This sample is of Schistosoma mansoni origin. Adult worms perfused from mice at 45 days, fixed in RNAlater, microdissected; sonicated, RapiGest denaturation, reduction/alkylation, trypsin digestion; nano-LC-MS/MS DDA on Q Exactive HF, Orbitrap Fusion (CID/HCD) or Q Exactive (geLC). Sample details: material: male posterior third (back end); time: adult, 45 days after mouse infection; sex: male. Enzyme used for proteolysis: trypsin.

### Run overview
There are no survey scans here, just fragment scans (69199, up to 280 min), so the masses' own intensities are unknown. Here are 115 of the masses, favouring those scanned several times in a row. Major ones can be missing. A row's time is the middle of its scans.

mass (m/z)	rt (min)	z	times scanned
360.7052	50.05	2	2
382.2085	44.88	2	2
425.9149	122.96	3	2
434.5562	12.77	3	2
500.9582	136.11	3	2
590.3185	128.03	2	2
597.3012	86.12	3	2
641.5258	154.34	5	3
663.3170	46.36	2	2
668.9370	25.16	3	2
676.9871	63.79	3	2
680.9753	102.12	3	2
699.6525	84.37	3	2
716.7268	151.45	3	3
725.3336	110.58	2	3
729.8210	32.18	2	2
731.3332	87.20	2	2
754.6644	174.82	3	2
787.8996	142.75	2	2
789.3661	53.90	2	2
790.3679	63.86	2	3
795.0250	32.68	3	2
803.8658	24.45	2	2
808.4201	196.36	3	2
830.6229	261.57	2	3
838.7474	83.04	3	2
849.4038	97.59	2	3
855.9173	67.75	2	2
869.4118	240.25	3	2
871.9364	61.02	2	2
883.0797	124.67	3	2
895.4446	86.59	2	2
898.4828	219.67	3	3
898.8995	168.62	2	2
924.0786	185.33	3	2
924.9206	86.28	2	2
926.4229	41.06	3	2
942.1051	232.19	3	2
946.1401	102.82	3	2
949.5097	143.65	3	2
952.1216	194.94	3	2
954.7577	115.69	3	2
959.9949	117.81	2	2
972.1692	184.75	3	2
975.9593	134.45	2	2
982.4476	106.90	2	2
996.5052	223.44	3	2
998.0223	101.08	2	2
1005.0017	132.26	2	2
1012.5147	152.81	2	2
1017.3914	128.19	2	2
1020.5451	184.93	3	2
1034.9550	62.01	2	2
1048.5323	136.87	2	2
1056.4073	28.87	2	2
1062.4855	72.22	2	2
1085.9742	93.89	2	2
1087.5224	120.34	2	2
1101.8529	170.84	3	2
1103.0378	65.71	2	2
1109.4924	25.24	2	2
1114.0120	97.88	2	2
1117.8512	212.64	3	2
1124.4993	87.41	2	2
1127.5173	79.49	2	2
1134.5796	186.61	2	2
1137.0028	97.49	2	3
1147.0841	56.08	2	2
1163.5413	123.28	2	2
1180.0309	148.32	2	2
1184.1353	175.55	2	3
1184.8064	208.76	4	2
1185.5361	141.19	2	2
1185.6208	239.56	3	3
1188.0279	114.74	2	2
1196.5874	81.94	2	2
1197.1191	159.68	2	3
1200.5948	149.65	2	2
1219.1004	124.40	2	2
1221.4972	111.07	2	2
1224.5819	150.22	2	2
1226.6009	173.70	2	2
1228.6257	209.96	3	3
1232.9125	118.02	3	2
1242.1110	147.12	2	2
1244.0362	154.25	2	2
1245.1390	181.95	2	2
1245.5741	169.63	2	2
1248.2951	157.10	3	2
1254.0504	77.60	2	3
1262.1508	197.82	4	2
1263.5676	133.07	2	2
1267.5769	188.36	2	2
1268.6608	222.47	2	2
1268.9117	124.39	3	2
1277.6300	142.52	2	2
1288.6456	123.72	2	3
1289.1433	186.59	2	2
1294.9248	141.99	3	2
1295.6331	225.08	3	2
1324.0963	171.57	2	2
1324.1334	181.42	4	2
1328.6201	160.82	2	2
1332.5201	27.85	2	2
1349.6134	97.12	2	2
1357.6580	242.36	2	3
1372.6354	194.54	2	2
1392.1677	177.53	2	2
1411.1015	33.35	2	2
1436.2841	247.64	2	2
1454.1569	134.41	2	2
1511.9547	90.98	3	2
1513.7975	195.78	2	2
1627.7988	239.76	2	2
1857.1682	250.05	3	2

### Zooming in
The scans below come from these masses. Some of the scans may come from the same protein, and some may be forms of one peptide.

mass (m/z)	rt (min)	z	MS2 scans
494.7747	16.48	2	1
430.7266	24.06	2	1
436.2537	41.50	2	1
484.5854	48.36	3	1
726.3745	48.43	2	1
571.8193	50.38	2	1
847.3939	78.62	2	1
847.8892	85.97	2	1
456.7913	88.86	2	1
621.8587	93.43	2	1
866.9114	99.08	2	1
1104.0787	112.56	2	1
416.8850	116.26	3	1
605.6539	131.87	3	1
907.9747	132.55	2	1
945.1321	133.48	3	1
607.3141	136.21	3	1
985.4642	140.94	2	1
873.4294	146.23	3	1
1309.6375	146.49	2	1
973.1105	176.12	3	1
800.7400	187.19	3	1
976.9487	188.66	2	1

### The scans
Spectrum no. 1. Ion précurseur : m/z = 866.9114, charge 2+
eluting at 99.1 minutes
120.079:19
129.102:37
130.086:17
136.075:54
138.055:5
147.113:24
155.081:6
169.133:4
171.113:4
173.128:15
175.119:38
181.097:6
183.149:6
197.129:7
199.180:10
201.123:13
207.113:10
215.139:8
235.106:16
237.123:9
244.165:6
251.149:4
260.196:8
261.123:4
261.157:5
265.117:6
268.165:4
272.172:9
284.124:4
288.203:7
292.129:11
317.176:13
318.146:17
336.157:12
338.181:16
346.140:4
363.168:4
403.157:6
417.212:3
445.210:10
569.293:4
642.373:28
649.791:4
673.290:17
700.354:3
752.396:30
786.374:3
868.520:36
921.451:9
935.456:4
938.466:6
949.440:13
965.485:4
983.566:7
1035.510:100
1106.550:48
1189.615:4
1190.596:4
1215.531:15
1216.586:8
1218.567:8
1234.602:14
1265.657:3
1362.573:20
Proposed peptide: YATYQAPADTLAEYR (99%)
From: Guanine nucleotide-binding protein G(s) subunit alpha (P30669)
Labelled peaks: Imm-Y at 136.075 | y1 at 175.119 | int TL-H2O at 197.129 | a2 at 207.113 | int TL at 215.139 | b2 at 235.106 | int TY-CO at 237.123 | int TY at 265.117 | int PAD at 284.124 | int YQ at 292.129 | b3-H2O at 318.146 | b3 at 336.157 | y2 at 338.181 | int YQA at 363.168 | int PADTLA at 569.293 | y6 at 752.396 | y8 at 938.466 | y9 at 1035.510 | y10 at 1106.550 | y11-H2O at 1216.586 | y11 at 1234.602

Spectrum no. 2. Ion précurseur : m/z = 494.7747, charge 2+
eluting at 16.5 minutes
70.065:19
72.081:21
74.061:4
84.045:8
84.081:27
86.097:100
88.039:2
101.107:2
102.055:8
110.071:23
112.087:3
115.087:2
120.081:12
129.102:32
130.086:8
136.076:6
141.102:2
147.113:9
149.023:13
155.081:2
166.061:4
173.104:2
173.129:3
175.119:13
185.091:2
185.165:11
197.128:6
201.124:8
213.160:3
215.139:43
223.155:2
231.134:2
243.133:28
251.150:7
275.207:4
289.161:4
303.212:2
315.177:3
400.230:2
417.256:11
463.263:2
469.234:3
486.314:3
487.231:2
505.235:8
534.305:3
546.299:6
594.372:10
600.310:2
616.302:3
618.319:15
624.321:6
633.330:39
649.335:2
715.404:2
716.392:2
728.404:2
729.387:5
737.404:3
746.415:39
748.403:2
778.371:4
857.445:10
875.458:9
Proposed peptide: LELSENRK (99%)
From: Guanine nucleotide-binding protein G(s) subunit alpha (P30669)
Labelled peaks: Imm-E-H2O at 84.045 | Imm-K-NH3 at 84.081 | Imm-L/I at 86.097 | Imm-K at 101.107 | Imm-E at 102.055 | Imm-R-NH3 at 112.087 | y1-H2O at 129.102 | y1-NH3 at 130.086 | y1 at 147.113 | int LS-CO at 173.129 | int LS at 201.124 | a2 at 215.139 | b2 at 243.133 | y2 at 303.212 | y3-NH3 at 400.230 | y3 at 417.256 | y4 at 546.299 | y5-NH3 at 616.302 | y5 at 633.330 | y6-H2O at 728.404 | y6-NH3 at 729.387 | y6 at 746.415 | y7-H2O at 857.445 | y7 at 875.458

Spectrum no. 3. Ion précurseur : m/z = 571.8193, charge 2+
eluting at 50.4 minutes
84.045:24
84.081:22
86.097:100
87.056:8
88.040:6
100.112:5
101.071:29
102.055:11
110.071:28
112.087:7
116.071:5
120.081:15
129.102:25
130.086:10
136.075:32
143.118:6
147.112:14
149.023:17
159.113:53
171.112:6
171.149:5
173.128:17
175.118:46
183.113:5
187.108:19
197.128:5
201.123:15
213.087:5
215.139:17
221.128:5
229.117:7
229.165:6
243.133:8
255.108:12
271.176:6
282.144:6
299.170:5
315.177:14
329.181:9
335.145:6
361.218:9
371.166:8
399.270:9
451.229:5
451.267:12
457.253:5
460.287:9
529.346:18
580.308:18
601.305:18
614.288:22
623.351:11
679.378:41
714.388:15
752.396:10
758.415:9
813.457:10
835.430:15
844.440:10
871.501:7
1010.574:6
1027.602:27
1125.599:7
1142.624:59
Proposed peptide: DRLNDIQLR (99%)
From: Putative transmembrane transport protein (G4V9Y3)
Labelled peaks: Imm-Q-NH3 at 84.045 | Imm-L/I at 86.097 | Imm-N at 87.056 | a1 at 88.040 | Imm-Q at 101.071 | Imm-R-NH3 at 112.087 | y1 at 175.118 | b2-NH3 at 255.108 | y2-NH3 at 271.176 | y4 at 529.346 | b5 at 614.288 | y6 at 758.415 | y7 at 871.501 | y8-NH3 at 1010.574 | y8 at 1027.602 | parent at 1142.624
Likely also present: LEM[Oxidation]EYVSVR [z=2] - b2 at 243.133 | y3 at 361.218 | y4 at 460.287 | y5 at 623.351 | y6 at 752.396

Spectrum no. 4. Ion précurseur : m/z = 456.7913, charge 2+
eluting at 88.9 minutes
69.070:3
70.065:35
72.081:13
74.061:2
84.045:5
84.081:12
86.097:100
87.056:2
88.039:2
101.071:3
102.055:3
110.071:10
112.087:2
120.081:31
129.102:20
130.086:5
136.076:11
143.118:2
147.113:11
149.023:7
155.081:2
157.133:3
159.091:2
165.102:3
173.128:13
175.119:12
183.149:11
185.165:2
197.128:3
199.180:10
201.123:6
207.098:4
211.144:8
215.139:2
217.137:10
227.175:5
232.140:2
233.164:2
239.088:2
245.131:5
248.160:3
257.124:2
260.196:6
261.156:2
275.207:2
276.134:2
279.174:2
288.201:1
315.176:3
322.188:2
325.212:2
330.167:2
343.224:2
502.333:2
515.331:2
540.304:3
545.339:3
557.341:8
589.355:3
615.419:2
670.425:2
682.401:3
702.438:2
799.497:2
Proposed peptide: LPIITDIK (99%)
From: protein-tyrosine-phosphatase (G4VB66)
Labelled peaks: Imm-P at 70.065 | Imm-T at 74.061 | Imm-K-NH3 at 84.081 | Imm-L/I at 86.097 | Imm-D at 88.039 | y1-H2O at 129.102 | y1-NH3 at 130.086 | y1 at 147.113 | a2 at 183.149 | int IT-H2O at 197.128 | int II-CO at 199.180 | b2 at 211.144 | int IT at 215.139 | int II at 227.175 | y2 at 260.196 | int ITD at 330.167 | int PIITD at 540.304 | y5 at 589.355 | y6 at 702.438 | y7 at 799.497

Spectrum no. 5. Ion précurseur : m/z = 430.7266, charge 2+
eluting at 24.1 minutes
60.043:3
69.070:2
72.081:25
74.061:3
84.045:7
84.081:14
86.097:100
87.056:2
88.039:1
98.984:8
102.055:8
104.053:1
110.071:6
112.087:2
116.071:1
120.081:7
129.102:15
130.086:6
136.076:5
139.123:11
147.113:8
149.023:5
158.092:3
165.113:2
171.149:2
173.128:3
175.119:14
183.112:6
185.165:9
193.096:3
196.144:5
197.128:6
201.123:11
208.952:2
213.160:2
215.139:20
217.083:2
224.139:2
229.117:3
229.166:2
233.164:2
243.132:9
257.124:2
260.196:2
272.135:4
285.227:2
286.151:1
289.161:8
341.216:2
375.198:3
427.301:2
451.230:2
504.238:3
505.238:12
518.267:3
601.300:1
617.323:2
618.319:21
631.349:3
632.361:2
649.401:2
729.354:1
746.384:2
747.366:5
Relative to scan 2, this peptide measures about 128.10 Da lighter. Shared peaks include scan 2's b2. Moved by the same mass: scan 2's y2 to 175.119 (y1 here), y3 to 289.161 (y2 here), y5 to 505.238 (y4 here), y6 to 618.319 (y5 here), y7 to 747.366 (y6 here).
Proposed peptide: LELSENR (99%)
From: Guanine nucleotide-binding protein G(s) subunit alpha (P30669)
Labelled peaks: Imm-E-H2O at 84.045 | Imm-L/I at 86.097 | Imm-N at 87.056 | Imm-E at 102.055 | Imm-R-NH3 at 112.087 | y1-NH3 at 158.092 | int LS-CO at 173.128 | y1 at 175.119 | int LS-H2O at 183.112 | int LS at 201.123 | a2 at 215.139 | int SE at 217.083 | b2 at 243.132 | y2-NH3 at 272.135 | y2 at 289.161 | y4 at 505.238 | y5-NH3 at 601.300 | y5 at 618.319 | y6-H2O at 729.354 | y6 at 747.366

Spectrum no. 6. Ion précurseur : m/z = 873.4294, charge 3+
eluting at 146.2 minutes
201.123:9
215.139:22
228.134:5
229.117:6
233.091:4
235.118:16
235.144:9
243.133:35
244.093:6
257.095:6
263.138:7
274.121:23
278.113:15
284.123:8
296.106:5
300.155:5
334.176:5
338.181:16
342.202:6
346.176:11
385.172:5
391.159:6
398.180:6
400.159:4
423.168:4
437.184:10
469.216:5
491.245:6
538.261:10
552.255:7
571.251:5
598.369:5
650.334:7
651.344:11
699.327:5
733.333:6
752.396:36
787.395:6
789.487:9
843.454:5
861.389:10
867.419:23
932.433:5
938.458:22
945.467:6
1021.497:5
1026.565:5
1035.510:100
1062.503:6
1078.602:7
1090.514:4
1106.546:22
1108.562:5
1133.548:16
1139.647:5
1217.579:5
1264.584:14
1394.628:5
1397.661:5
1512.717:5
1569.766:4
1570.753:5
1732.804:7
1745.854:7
Against scan 1, this peptide measures about 885.46 Da heavier. The peaks in common include scan 1's y2, y6, y8, y9 and y10.
Proposed peptide: IEVYFPHYATYQAPADTLAEYR (90%)
From: Guanine nucleotide-binding protein G(s) subunit alpha (P30669)
Labelled peaks: int EV-CO at 201.123 | a2 at 215.139 | int EV at 229.117 | int PH at 235.118 | int VY-CO at 235.144 | b2 at 243.133 | int VY at 263.138 | int PAD at 284.123 | y2 at 338.181 | b3 at 342.202 | int PADT at 385.172 | int PHY at 398.180 | int PHYA at 469.216 | y4 at 538.261 | y5 at 651.344 | int PHYATY at 733.333 | y6 at 752.396 | y7 at 867.419 | y8 at 938.458 | y9 at 1035.510 | y10 at 1106.546 | y11-NH3 at 1217.579 | y12 at 1397.661 | b12 at 1512.717 | y14 at 1569.766 | y15 at 1732.804
Likely also present: LC[Carbamidomethyl]YVALDFDQEMSTASHSSSLEK [z=3] - b2 at 274.121 | b3 at 437.184 | y6 at 650.334 | y7 at 787.395 | y9 at 945.467 | y11 at 1133.548 | y12 at 1264.584

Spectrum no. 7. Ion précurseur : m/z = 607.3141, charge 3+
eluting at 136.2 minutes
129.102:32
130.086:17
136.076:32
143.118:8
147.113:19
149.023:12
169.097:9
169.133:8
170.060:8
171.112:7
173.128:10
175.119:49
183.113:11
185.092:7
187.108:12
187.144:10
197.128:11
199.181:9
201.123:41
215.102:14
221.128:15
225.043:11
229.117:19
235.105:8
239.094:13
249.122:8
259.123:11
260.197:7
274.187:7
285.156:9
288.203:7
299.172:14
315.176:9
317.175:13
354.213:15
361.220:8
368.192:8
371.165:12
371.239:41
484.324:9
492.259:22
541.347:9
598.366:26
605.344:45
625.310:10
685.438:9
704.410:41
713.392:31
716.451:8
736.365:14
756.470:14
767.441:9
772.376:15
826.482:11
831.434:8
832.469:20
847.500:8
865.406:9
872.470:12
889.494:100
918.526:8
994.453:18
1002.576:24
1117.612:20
Proposed peptide: KPFSFEEELDNLPVR (99%)
From: Mitogen-activated protein kinase (A0A3Q0KFK2)
Labelled peaks: y1 at 175.119 | y2 at 274.187 | y3-NH3 at 354.213 | y3 at 371.239 | y4 at 484.324 | y5 at 598.366 | y6 at 713.392 | b6 at 736.365 | y7 at 826.482 | b7 at 865.406 | b8 at 994.453

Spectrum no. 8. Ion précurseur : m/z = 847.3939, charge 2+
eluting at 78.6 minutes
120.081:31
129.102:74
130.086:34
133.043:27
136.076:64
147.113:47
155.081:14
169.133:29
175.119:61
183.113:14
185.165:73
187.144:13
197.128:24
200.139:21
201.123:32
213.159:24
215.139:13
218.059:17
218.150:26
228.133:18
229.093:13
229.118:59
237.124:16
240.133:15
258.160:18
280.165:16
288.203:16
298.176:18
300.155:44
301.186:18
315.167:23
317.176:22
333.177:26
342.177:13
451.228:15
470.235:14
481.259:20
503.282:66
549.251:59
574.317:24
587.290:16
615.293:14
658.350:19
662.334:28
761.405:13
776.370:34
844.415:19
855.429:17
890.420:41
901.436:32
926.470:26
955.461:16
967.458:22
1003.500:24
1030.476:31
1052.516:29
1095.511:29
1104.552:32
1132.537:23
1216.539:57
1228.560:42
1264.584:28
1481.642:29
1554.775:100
Proposed peptide: VIGC[Carbamidomethyl]C[Carbamidomethyl]TLNNISEDAK (99%)
From: Guanine nucleotide-binding protein G(s) subunit alpha (P30669)
Labelled peaks: y1-H2O at 129.102 | y1-NH3 at 130.086 | Imm-C(cam) at 133.043 | y1 at 147.113 | a2 at 185.165 | y2-H2O at 200.139 | y2-NH3 at 201.123 | b2 at 213.159 | y2 at 218.150 | y3-H2O at 315.167 | y3 at 333.177 | int LNN at 342.177 | y5 at 549.251 | y6 at 662.334 | y7 at 776.370 | y8 at 890.420 | y9 at 1003.500 | y10 at 1104.552 | y11 at 1264.584 | y13 at 1481.642

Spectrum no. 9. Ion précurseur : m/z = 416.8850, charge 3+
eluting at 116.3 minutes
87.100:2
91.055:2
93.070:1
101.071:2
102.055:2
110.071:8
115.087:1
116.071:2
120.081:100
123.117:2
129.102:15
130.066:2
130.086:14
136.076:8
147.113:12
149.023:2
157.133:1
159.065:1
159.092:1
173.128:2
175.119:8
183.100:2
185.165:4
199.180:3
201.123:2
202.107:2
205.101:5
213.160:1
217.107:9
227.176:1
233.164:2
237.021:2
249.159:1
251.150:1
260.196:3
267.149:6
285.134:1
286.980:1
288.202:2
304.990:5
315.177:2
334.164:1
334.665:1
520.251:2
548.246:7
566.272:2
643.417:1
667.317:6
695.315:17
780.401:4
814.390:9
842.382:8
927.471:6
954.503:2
Proposed peptide: FFFRDEFLK (99%)
From: Guanine nucleotide-binding protein G(s) subunit alpha (P30669)
Labelled peaks: Imm-E at 102.055 | Imm-F at 120.081 | y1-H2O at 129.102 | y1-NH3 at 130.086 | y1 at 147.113 | y2 at 260.196 | a2 at 267.149 | int FRDE at 548.246 | int FFRD at 566.272 | a6 at 814.390 | b6 at 842.382 | y7 at 954.503

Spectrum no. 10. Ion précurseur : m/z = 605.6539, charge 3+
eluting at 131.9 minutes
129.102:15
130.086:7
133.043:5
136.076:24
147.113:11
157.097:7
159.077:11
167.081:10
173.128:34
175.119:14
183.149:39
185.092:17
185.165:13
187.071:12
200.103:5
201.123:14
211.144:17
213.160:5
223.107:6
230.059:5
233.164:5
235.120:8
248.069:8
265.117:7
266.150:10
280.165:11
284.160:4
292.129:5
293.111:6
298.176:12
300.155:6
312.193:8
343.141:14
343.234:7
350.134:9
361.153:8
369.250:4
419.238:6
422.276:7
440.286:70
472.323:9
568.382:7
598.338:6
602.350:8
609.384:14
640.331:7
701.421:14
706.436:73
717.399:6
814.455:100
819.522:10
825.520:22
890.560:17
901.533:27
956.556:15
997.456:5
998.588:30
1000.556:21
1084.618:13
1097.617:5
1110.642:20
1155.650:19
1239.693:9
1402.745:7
Proposed peptide: DAIC[Carbamidomethyl]SIAGAMGSLKPPVK (99%)
From: Guanine nucleotide-binding protein G(s) subunit alpha (P30669)
Labelled peaks: y1-H2O at 129.102 | y1-NH3 at 130.086 | Imm-C(cam) at 133.043 | y1 at 147.113 | a2 at 159.077 | b2 at 187.071 | int AGA at 200.103 | b3 at 300.155 | int IC[Carbamidomethyl]S-H2O at 343.141 | y3 at 343.234 | int IC[Carbamidomethyl]S at 361.153 | y4-H2O at 422.276 | y4 at 440.286 | y5 at 568.382 | y8 at 825.520 | y9 at 956.556 | y11 at 1084.618 | y12 at 1155.650

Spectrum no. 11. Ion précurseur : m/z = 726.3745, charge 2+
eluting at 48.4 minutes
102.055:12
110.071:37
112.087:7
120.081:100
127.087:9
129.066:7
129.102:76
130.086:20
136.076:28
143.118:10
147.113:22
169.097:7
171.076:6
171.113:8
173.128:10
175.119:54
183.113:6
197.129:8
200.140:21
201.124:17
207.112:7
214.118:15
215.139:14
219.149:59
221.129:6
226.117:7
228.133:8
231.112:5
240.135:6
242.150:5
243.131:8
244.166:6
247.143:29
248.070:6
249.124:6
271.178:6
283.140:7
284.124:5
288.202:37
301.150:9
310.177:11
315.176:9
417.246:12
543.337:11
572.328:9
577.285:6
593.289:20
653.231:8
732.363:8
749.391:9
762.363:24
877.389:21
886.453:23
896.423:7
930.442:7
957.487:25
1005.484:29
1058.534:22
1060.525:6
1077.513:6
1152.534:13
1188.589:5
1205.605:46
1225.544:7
Proposed peptide: FVFTAHRPGEYK (99%)
From: Putative transmembrane transport protein (G4V9Y3)
Labelled peaks: Imm-E at 102.055 | Imm-H at 110.071 | Imm-R-NH3 at 112.087 | Imm-F at 120.081 | y1-H2O at 129.102 | y1-NH3 at 130.086 | Imm-Y at 136.076 | y1 at 147.113 | a2 at 219.149 | int FT-CO at 221.129 | int FT-H2O at 231.112 | b2 at 247.143 | int FT at 249.124 | int PGE at 284.124 | y2 at 310.177 | y5 at 593.289 | y6-NH3 at 732.363 | y6 at 749.391 | y7 at 886.453 | y8 at 957.487 | y9 at 1058.534 | y10 at 1205.605

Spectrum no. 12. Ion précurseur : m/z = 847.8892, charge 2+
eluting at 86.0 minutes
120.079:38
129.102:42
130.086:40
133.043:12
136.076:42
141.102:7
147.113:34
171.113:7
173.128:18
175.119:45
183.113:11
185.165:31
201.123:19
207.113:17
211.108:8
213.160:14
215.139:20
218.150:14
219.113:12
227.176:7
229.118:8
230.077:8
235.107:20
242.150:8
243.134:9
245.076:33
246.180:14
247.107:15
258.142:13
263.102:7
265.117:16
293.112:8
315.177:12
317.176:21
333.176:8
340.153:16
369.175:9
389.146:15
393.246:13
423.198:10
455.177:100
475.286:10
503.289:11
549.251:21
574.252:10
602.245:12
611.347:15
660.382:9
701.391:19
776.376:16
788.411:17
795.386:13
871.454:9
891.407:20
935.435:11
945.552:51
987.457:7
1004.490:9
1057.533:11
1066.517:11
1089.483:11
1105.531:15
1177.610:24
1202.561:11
Against scan 8, the neutral mass is about 0.99 Da heavier. The peaks in common include that scan's b2, y1, y2, y3, y5 and y7. Moved by the same mass: that scan's y8 to 891.407, y9 to 1004.490, y10 to 1105.531.
Proposed peptide: VIGC[Carbamidomethyl]C[Carbamidomethyl]TLN[Deamidated]NISEDAK (95%)
From: Guanine nucleotide-binding protein G(s) subunit alpha (P30669)
Labelled peaks: y1-H2O at 129.102 | y1-NH3 at 130.086 | Imm-C(cam) at 133.043 | y1 at 147.113 | a2 at 185.165 | y2-NH3 at 201.123 | b2 at 213.160 | y2 at 218.150 | y3 at 333.176 | y5 at 549.251 | y7 at 776.376 | y8 at 891.407 | y9-NH3 at 987.457 | y9 at 1004.490 | y10 at 1105.531

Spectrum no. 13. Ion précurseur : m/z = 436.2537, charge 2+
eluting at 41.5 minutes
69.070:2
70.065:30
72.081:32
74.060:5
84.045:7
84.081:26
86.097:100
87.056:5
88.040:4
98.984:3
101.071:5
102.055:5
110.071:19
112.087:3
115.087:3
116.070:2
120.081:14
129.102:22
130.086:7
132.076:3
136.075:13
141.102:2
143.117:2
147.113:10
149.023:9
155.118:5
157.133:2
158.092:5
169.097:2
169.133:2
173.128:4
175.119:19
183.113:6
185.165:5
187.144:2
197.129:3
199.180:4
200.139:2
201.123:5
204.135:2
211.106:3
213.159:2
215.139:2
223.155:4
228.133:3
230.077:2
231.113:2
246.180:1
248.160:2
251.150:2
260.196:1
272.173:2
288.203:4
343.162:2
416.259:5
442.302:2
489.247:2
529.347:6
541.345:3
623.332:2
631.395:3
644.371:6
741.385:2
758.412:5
Compared with scan 3, this peptide measures about 271.13 Da lighter. Recurring here: that scan's y1, y4 and y6. Moved by the same mass: scan 3's b5 to 343.162 (b3 here).
Proposed peptide: LNDIQLR (99%)
From: Putative transmembrane transport protein (G4V9Y3)
Labelled peaks: Imm-Q-NH3 at 84.045 | Imm-L/I at 86.097 | Imm-N at 87.056 | Imm-D at 88.040 | Imm-Q at 101.071 | Imm-R-NH3 at 112.087 | y1-NH3 at 158.092 | y1 at 175.119 | a2 at 200.139 | b2-NH3 at 211.106 | b2 at 228.133 | y2 at 288.203 | b3 at 343.162 | y3 at 416.259 | y4 at 529.347 | y5 at 644.371 | y6-NH3 at 741.385 | y6 at 758.412

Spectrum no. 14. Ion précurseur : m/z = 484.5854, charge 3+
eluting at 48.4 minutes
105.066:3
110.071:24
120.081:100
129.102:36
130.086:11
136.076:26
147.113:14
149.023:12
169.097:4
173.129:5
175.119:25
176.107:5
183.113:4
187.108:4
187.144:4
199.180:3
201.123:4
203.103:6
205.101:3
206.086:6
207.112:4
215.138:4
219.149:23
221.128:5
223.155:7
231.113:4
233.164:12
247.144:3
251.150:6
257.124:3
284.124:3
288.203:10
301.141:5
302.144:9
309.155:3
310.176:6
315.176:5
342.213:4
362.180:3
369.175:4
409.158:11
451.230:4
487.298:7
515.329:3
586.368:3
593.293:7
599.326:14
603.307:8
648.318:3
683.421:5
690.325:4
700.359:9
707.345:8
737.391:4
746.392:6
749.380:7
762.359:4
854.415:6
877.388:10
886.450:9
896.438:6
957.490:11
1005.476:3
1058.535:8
Same neutral mass as scan 11, at another charge and at about the same time. Recurring here: that scan's b2, y1, y2, y5, y7, y8 and y9.
Proposed peptide: FVFTAHRPGEYK (99%)
From: Putative transmembrane transport protein (G4V9Y3)
Labelled peaks: Imm-H at 110.071 | Imm-F at 120.081 | y1-H2O at 129.102 | y1-NH3 at 130.086 | Imm-Y at 136.076 | y1 at 147.113 | a2 at 219.149 | b2 at 247.144 | int PGE at 284.124 | y2 at 310.176 | y5 at 593.293 | y10^2 at 603.307 | y7 at 886.450 | y8 at 957.490 | y9 at 1058.535

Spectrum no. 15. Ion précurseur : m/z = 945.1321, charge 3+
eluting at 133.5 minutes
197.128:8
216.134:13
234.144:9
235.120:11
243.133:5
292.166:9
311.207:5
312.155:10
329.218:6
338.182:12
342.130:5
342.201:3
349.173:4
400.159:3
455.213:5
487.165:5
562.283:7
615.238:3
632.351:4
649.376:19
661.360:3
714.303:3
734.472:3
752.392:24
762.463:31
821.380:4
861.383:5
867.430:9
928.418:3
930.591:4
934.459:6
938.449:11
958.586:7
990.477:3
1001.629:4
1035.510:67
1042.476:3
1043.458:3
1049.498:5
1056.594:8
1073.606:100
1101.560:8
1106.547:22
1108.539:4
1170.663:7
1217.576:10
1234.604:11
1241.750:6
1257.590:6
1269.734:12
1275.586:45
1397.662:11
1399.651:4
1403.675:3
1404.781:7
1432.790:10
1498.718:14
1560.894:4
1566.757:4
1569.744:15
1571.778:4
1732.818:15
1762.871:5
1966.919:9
Compared with scan 6, this peptide measures about 215.11 Da heavier. Recurring here: that scan's y6, y7, y8, y9, y10, y12, y14 and y15.
Proposed peptide: SKIEVYFPHYATYQAPADTLAEYR (99%)
From: Guanine nucleotide-binding protein G(s) subunit alpha (P30669)
Labelled peaks: b2 at 216.134 | b3-H2O at 311.207 | b3 at 329.218 | y2 at 338.182 | int IEV at 342.201 | y6 at 752.392 | y7 at 867.430 | y8 at 938.449 | y9 at 1035.510 | b9 at 1101.560 | y10 at 1106.547 | y11-NH3 at 1217.576 | y11 at 1234.604 | y12 at 1397.662 | y13 at 1498.718 | y14 at 1569.744 | y15 at 1732.818 | y17 at 1966.919
Likely also present: RLHLEIPVDPVYKPEDLC[Carbamidomethyl]VNVDSK [z=3] - y2 at 234.144 | y3 at 349.173 | y5 at 562.283 | b5 at 649.376 | b6 at 762.463 | y7 at 821.380 | y8 at 934.459 | b8 at 958.586 | y9 at 1049.498 | b9 at 1073.606 | b10 at 1170.663 | b11 at 1269.734 | y11 at 1275.586 | y12 at 1403.675 | b12 at 1432.790 | b13 at 1560.894 | y15 at 1762.871

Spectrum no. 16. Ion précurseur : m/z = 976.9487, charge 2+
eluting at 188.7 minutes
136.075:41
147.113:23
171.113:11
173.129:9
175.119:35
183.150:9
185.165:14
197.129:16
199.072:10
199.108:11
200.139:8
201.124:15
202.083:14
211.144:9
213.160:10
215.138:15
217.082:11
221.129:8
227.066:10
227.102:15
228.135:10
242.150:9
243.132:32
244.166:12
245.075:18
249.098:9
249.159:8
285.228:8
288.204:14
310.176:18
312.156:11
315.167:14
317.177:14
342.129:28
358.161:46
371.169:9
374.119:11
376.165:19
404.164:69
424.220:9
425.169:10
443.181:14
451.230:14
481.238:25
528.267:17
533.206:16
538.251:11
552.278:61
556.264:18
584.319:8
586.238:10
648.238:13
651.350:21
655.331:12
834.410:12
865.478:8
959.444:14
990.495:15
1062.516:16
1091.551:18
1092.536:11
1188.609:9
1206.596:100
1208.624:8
Proposed peptide: C[Pyro-carbamidomethyl]FLEDVPEDTLVAGNYK (70%)
From: Putative transmembrane transport protein (G4V9Y3), if the peptide is right
Labelled peaks: Imm-Y at 136.075 | y1 at 147.113 | int VA at 171.113 | int LV-CO at 185.165 | int VP at 197.129 | int DT-H2O at 199.072 | int PE-CO at 199.108 | int LV at 213.160 | int TL at 215.138 | int DT at 217.082 | int ED-H2O at 227.066 | int PE at 227.102 | int VAG at 228.135 | int LE at 243.132 | int ED at 245.075 | y2 at 310.176 | int DVP at 312.156 | int PED at 342.129 | int LED at 358.161 | a3 at 376.165 | b3 at 404.164 | y3 at 424.220 | int PEDT at 443.181 | y4 at 481.238 | b4 at 533.206 | y5 at 552.278 | int PEDTL at 556.264 | b5 at 648.238 | y6 at 651.350 | int PEDTLV at 655.331 | y8 at 865.478 | y11 at 1206.596

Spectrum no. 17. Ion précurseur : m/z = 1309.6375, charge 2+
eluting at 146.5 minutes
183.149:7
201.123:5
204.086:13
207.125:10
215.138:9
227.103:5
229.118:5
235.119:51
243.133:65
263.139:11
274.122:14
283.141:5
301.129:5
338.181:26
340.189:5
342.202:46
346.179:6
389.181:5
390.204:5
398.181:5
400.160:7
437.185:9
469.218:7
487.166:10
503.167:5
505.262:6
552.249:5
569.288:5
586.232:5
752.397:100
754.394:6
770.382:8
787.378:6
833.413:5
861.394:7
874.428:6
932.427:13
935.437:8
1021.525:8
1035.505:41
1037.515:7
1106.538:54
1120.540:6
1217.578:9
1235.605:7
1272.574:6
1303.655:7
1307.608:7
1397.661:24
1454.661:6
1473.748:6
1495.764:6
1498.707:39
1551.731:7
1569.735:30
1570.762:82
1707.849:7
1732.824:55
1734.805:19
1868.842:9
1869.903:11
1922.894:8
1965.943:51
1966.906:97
Same neutral mass as scan 6, in a different charge state and at about the same time. The peaks in common include that scan's b3, y2, y6, y9, y10, y12, y14 and y15.
Proposed peptide: IEVYFPHYATYQAPADTLAEYR (99%)
From: Guanine nucleotide-binding protein G(s) subunit alpha (P30669)
Labelled peaks: int EV-CO at 201.123 | int PH-CO at 207.125 | a2 at 215.138 | int EV at 229.118 | int PH at 235.119 | b2 at 243.133 | int VY at 263.139 | int HY at 301.129 | y2 at 338.181 | b3 at 342.202 | int PHY at 398.181 | int PHYA at 469.218 | b4 at 505.262 | int PADTLA at 569.288 | y6 at 752.397 | y16^2 at 935.437 | y9 at 1035.505 | y10 at 1106.538 | b9 at 1120.540 | y11-NH3 at 1217.578 | y12 at 1397.661 | y13 at 1498.707 | y14-H2O at 1551.731 | y14 at 1569.735 | y15 at 1732.824 | b15-NH3 at 1734.805 | y17 at 1966.906

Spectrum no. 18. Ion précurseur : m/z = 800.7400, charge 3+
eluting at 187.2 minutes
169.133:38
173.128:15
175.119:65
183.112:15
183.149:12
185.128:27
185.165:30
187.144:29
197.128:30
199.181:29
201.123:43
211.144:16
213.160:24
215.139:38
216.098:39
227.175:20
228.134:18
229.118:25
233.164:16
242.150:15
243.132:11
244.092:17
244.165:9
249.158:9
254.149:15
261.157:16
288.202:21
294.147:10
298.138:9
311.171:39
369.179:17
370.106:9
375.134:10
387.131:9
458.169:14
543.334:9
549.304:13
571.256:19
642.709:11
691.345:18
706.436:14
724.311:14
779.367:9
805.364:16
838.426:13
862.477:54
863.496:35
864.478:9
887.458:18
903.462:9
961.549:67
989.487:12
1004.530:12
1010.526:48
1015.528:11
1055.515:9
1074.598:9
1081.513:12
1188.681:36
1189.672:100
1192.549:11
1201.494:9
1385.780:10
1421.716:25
Proposed peptide: no peptide assigned

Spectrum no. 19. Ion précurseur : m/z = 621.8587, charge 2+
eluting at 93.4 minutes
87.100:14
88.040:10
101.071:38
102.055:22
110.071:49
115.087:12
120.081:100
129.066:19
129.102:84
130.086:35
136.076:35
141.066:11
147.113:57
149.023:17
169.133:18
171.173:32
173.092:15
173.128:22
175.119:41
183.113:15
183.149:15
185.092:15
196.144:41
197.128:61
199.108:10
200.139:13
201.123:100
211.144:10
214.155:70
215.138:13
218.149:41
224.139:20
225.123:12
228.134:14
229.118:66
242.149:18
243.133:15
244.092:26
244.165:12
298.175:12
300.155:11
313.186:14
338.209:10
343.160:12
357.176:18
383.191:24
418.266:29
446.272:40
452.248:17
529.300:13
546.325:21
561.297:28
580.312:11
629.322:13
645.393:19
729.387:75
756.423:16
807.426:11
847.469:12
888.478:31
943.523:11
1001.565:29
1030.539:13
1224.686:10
Proposed peptide: QLLDQVQSIAK (99%)
From: Putative transmembrane transport protein (G4V9Y3)
Labelled peaks: Imm-D at 88.040 | a1 at 101.071 | y1-H2O at 129.102 | y1-NH3 at 130.086 | y1 at 147.113 | y2-H2O at 200.139 | y2-NH3 at 201.123 | a2 at 214.155 | y2 at 218.149 | b2-H2O at 224.139 | b2-NH3 at 225.123 | b2 at 242.149 | b3-NH3 at 338.209 | int DQV at 343.160 | int LDQ at 357.176 | y4 at 418.266 | b4-H2O at 452.248 | y5-NH3 at 529.300 | y5 at 546.325 | b5-H2O at 580.312 | y6 at 645.393 | y7-NH3 at 756.423 | y8 at 888.478 | y9 at 1001.565

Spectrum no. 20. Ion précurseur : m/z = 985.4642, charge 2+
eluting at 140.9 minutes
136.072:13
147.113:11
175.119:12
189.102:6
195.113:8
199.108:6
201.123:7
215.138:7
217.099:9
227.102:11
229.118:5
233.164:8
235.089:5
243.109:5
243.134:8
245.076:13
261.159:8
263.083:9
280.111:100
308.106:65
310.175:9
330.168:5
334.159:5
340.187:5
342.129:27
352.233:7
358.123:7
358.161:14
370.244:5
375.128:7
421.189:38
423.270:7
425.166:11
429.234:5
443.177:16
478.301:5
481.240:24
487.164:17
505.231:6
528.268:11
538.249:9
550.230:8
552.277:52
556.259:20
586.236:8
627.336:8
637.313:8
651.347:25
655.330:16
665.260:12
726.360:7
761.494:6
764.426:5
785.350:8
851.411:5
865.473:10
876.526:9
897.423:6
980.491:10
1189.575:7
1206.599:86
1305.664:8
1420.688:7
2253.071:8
Proposed peptide: C[Carbamidomethyl]FLEDVPEDTLVAGNYK (99%)
From: Putative transmembrane transport protein (G4V9Y3)
Labelled peaks: y1 at 147.113 | int PE-CO at 199.108 | int TL at 215.138 | int PE at 227.102 | int FL-CO at 233.164 | int AGN at 243.109 | int LE at 243.134 | int ED at 245.076 | int FL at 261.159 | a2 at 280.111 | b2 at 308.106 | y2 at 310.175 | int DTL at 330.168 | int PED at 342.129 | int LED at 358.161 | b3 at 421.189 | int DTLV at 429.234 | int PEDT at 443.177 | y4 at 481.240 | int FLED at 505.231 | b4 at 550.230 | y5 at 552.277 | int PEDTL at 556.259 | y6 at 651.347 | int PEDTLV at 655.330 | b5 at 665.260 | y7 at 764.426 | y8 at 865.473 | y9 at 980.491 | y11-NH3 at 1189.575 | y11 at 1206.599 | y12 at 1305.664 | y13 at 1420.688

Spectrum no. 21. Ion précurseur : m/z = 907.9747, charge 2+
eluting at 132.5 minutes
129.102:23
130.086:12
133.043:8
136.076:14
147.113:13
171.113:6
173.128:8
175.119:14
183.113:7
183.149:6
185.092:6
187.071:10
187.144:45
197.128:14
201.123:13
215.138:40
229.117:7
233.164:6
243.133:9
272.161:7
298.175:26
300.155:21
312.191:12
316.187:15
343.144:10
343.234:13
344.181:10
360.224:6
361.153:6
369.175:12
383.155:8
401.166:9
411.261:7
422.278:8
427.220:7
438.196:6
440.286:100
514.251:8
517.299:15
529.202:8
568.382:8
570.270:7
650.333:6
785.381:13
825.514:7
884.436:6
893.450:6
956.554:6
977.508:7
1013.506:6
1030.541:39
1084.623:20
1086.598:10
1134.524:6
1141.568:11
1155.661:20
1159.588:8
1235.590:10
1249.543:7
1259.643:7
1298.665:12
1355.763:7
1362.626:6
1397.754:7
The same neutral mass as scan 10, at another charge. Shared peaks include that scan's y1, y3, y4, y5, y8, y9, y11 and y12.
Proposed peptide: DAIC[Carbamidomethyl]SIAGAMGSLKPPVK (99%)
From: Guanine nucleotide-binding protein G(s) subunit alpha (P30669)
Labelled peaks: y1-H2O at 129.102 | y1-NH3 at 130.086 | Imm-C(cam) at 133.043 | y1 at 147.113 | b2 at 187.071 | a3 at 272.161 | b3 at 300.155 | int IC[Carbamidomethyl]S-H2O at 343.144 | y3 at 343.234 | int IC[Carbamidomethyl]S at 361.153 | y4-H2O at 422.278 | y4 at 440.286 | b5-H2O at 529.202 | y5 at 568.382 | b16^2 at 785.381 | y8 at 825.514 | y9 at 956.554 | y11 at 1084.623 | y12 at 1155.661 | y14 at 1355.763

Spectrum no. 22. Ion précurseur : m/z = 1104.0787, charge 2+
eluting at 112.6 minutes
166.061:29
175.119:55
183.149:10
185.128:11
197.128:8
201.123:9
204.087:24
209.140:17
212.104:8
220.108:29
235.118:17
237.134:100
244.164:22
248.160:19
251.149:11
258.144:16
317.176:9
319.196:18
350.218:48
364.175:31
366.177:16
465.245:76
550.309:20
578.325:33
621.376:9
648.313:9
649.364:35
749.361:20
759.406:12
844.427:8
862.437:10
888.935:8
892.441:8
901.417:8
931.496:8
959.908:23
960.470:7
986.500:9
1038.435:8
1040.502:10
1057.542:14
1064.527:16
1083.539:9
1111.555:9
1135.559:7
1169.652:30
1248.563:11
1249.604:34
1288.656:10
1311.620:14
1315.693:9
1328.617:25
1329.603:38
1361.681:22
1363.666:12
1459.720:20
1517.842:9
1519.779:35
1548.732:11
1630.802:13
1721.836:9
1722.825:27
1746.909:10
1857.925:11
Proposed peptide: VHLDIAVGDHALNYQEIATK (90%)
From: Putative transmembrane transport protein (G4V9Y3)
Labelled peaks: a2 at 209.140 | b2 at 237.134 | y2 at 248.160 | y3 at 319.196 | b3 at 350.218 | int HLD at 366.177 | b4 at 465.245 | b5 at 578.325 | b6 at 649.364 | b10 at 1057.542 | y13 at 1459.720 | y17 at 1857.925

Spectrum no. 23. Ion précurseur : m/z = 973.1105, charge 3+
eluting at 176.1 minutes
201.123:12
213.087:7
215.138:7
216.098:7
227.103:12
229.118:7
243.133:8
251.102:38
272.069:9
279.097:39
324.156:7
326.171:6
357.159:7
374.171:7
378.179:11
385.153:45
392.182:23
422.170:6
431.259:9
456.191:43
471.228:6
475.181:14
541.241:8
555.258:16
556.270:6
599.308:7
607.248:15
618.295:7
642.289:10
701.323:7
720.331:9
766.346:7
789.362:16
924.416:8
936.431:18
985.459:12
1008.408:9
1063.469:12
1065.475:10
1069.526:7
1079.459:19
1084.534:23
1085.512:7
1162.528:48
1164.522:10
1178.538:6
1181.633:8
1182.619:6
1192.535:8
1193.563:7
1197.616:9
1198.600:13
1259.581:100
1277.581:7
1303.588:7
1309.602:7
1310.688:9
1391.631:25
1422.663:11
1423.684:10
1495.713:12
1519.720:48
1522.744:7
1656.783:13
Proposed peptide: DYILETASKPDFDYPPEFFTYC[Carbamidomethyl]AK (90%)
From: Guanine nucleotide-binding protein G(s) subunit alpha (P30669)
Labelled peaks: y2-NH3 at 201.123 | a2 at 251.102 | b2 at 279.097 | int PPE at 324.156 | b3-H2O at 374.171 | y3 at 378.179 | b3 at 392.182 | int PPEF at 471.228 | int PDFD at 475.181 | y4 at 541.241 | int PPEFF at 618.295 | y5 at 642.289 | y6 at 789.362 | y7 at 936.431 | y8 at 1065.475 | y9 at 1162.528 | y10 at 1259.581 | y11 at 1422.663 | b13 at 1495.713

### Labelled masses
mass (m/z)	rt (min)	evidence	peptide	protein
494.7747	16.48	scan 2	LELSENRK	Guanine nucleotide-binding protein G(s) subunit alpha (P30669)
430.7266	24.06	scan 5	LELSENR	Guanine nucleotide-binding protein G(s) subunit alpha (P30669)
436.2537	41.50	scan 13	LNDIQLR	Putative transmembrane transport protein (G4V9Y3)
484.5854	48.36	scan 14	FVFTAHRPGEYK	Putative transmembrane transport protein (G4V9Y3)
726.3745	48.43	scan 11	FVFTAHRPGEYK	Putative transmembrane transport protein (G4V9Y3)
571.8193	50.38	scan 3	DRLNDIQLR	Putative transmembrane transport protein (G4V9Y3)
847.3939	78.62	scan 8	VIGC[Carbamidomethyl]C[Carbamidomethyl]TLNNISEDAK	Guanine nucleotide-binding protein G(s) subunit alpha (P30669)
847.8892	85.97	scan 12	VIGC[Carbamidomethyl]C[Carbamidomethyl]TLN[Deamidated]NISEDAK	Guanine nucleotide-binding protein G(s) subunit alpha (P30669)
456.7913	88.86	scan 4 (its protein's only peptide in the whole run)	LPIITDIK	protein-tyrosine-phosphatase (G4VB66) (rests on one peptide)
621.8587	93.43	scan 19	QLLDQVQSIAK	Putative transmembrane transport protein (G4V9Y3)
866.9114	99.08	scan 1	YATYQAPADTLAEYR	Guanine nucleotide-binding protein G(s) subunit alpha (P30669)
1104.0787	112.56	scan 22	VHLDIAVGDHALNYQEIATK	Putative transmembrane transport protein (G4V9Y3)
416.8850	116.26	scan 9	FFFRDEFLK	Guanine nucleotide-binding protein G(s) subunit alpha (P30669)
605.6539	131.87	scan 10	DAIC[Carbamidomethyl]SIAGAMGSLKPPVK	Guanine nucleotide-binding protein G(s) subunit alpha (P30669)
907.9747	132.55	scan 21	DAIC[Carbamidomethyl]SIAGAMGSLKPPVK	Guanine nucleotide-binding protein G(s) subunit alpha (P30669)
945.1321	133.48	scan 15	SKIEVYFPHYATYQAPADTLAEYR	Guanine nucleotide-binding protein G(s) subunit alpha (P30669)
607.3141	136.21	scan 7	KPFSFEEELDNLPVR	Mitogen-activated protein kinase (A0A3Q0KFK2)
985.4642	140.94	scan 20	C[Carbamidomethyl]FLEDVPEDTLVAGNYK	Putative transmembrane transport protein (G4V9Y3)
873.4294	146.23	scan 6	IEVYFPHYATYQAPADTLAEYR	Guanine nucleotide-binding protein G(s) subunit alpha (P30669)
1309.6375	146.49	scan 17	IEVYFPHYATYQAPADTLAEYR	Guanine nucleotide-binding protein G(s) subunit alpha (P30669)
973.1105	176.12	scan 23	DYILETASKPDFDYPPEFFTYC[Carbamidomethyl]AK	Guanine nucleotide-binding protein G(s) subunit alpha (P30669)
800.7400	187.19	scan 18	no label	-
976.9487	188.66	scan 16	C[Pyro-carbamidomethyl]FLEDVPEDTLVAGNYK (uncertain)	Putative transmembrane transport protein (G4V9Y3), if the peptide is right

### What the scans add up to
- Scans 1, 2, 5, 6, 8, 9, 10, 12, 15, 17, 21 and 23: 9 peptides of Guanine nucleotide-binding protein G(s) subunit alpha (P30669). These scans cover residues 2-16, 85-110, 113-136, 290-313 and 324-332 of its 379 residues.
- Scans 3, 11, 13, 14, 19, 20 and 22: 6 peptides of Putative transmembrane transport protein (G4V9Y3). These scans cover residues 30-46, 86-97, 115-143 and 146-156 of its 211 residues. Scan 16 may belong here too.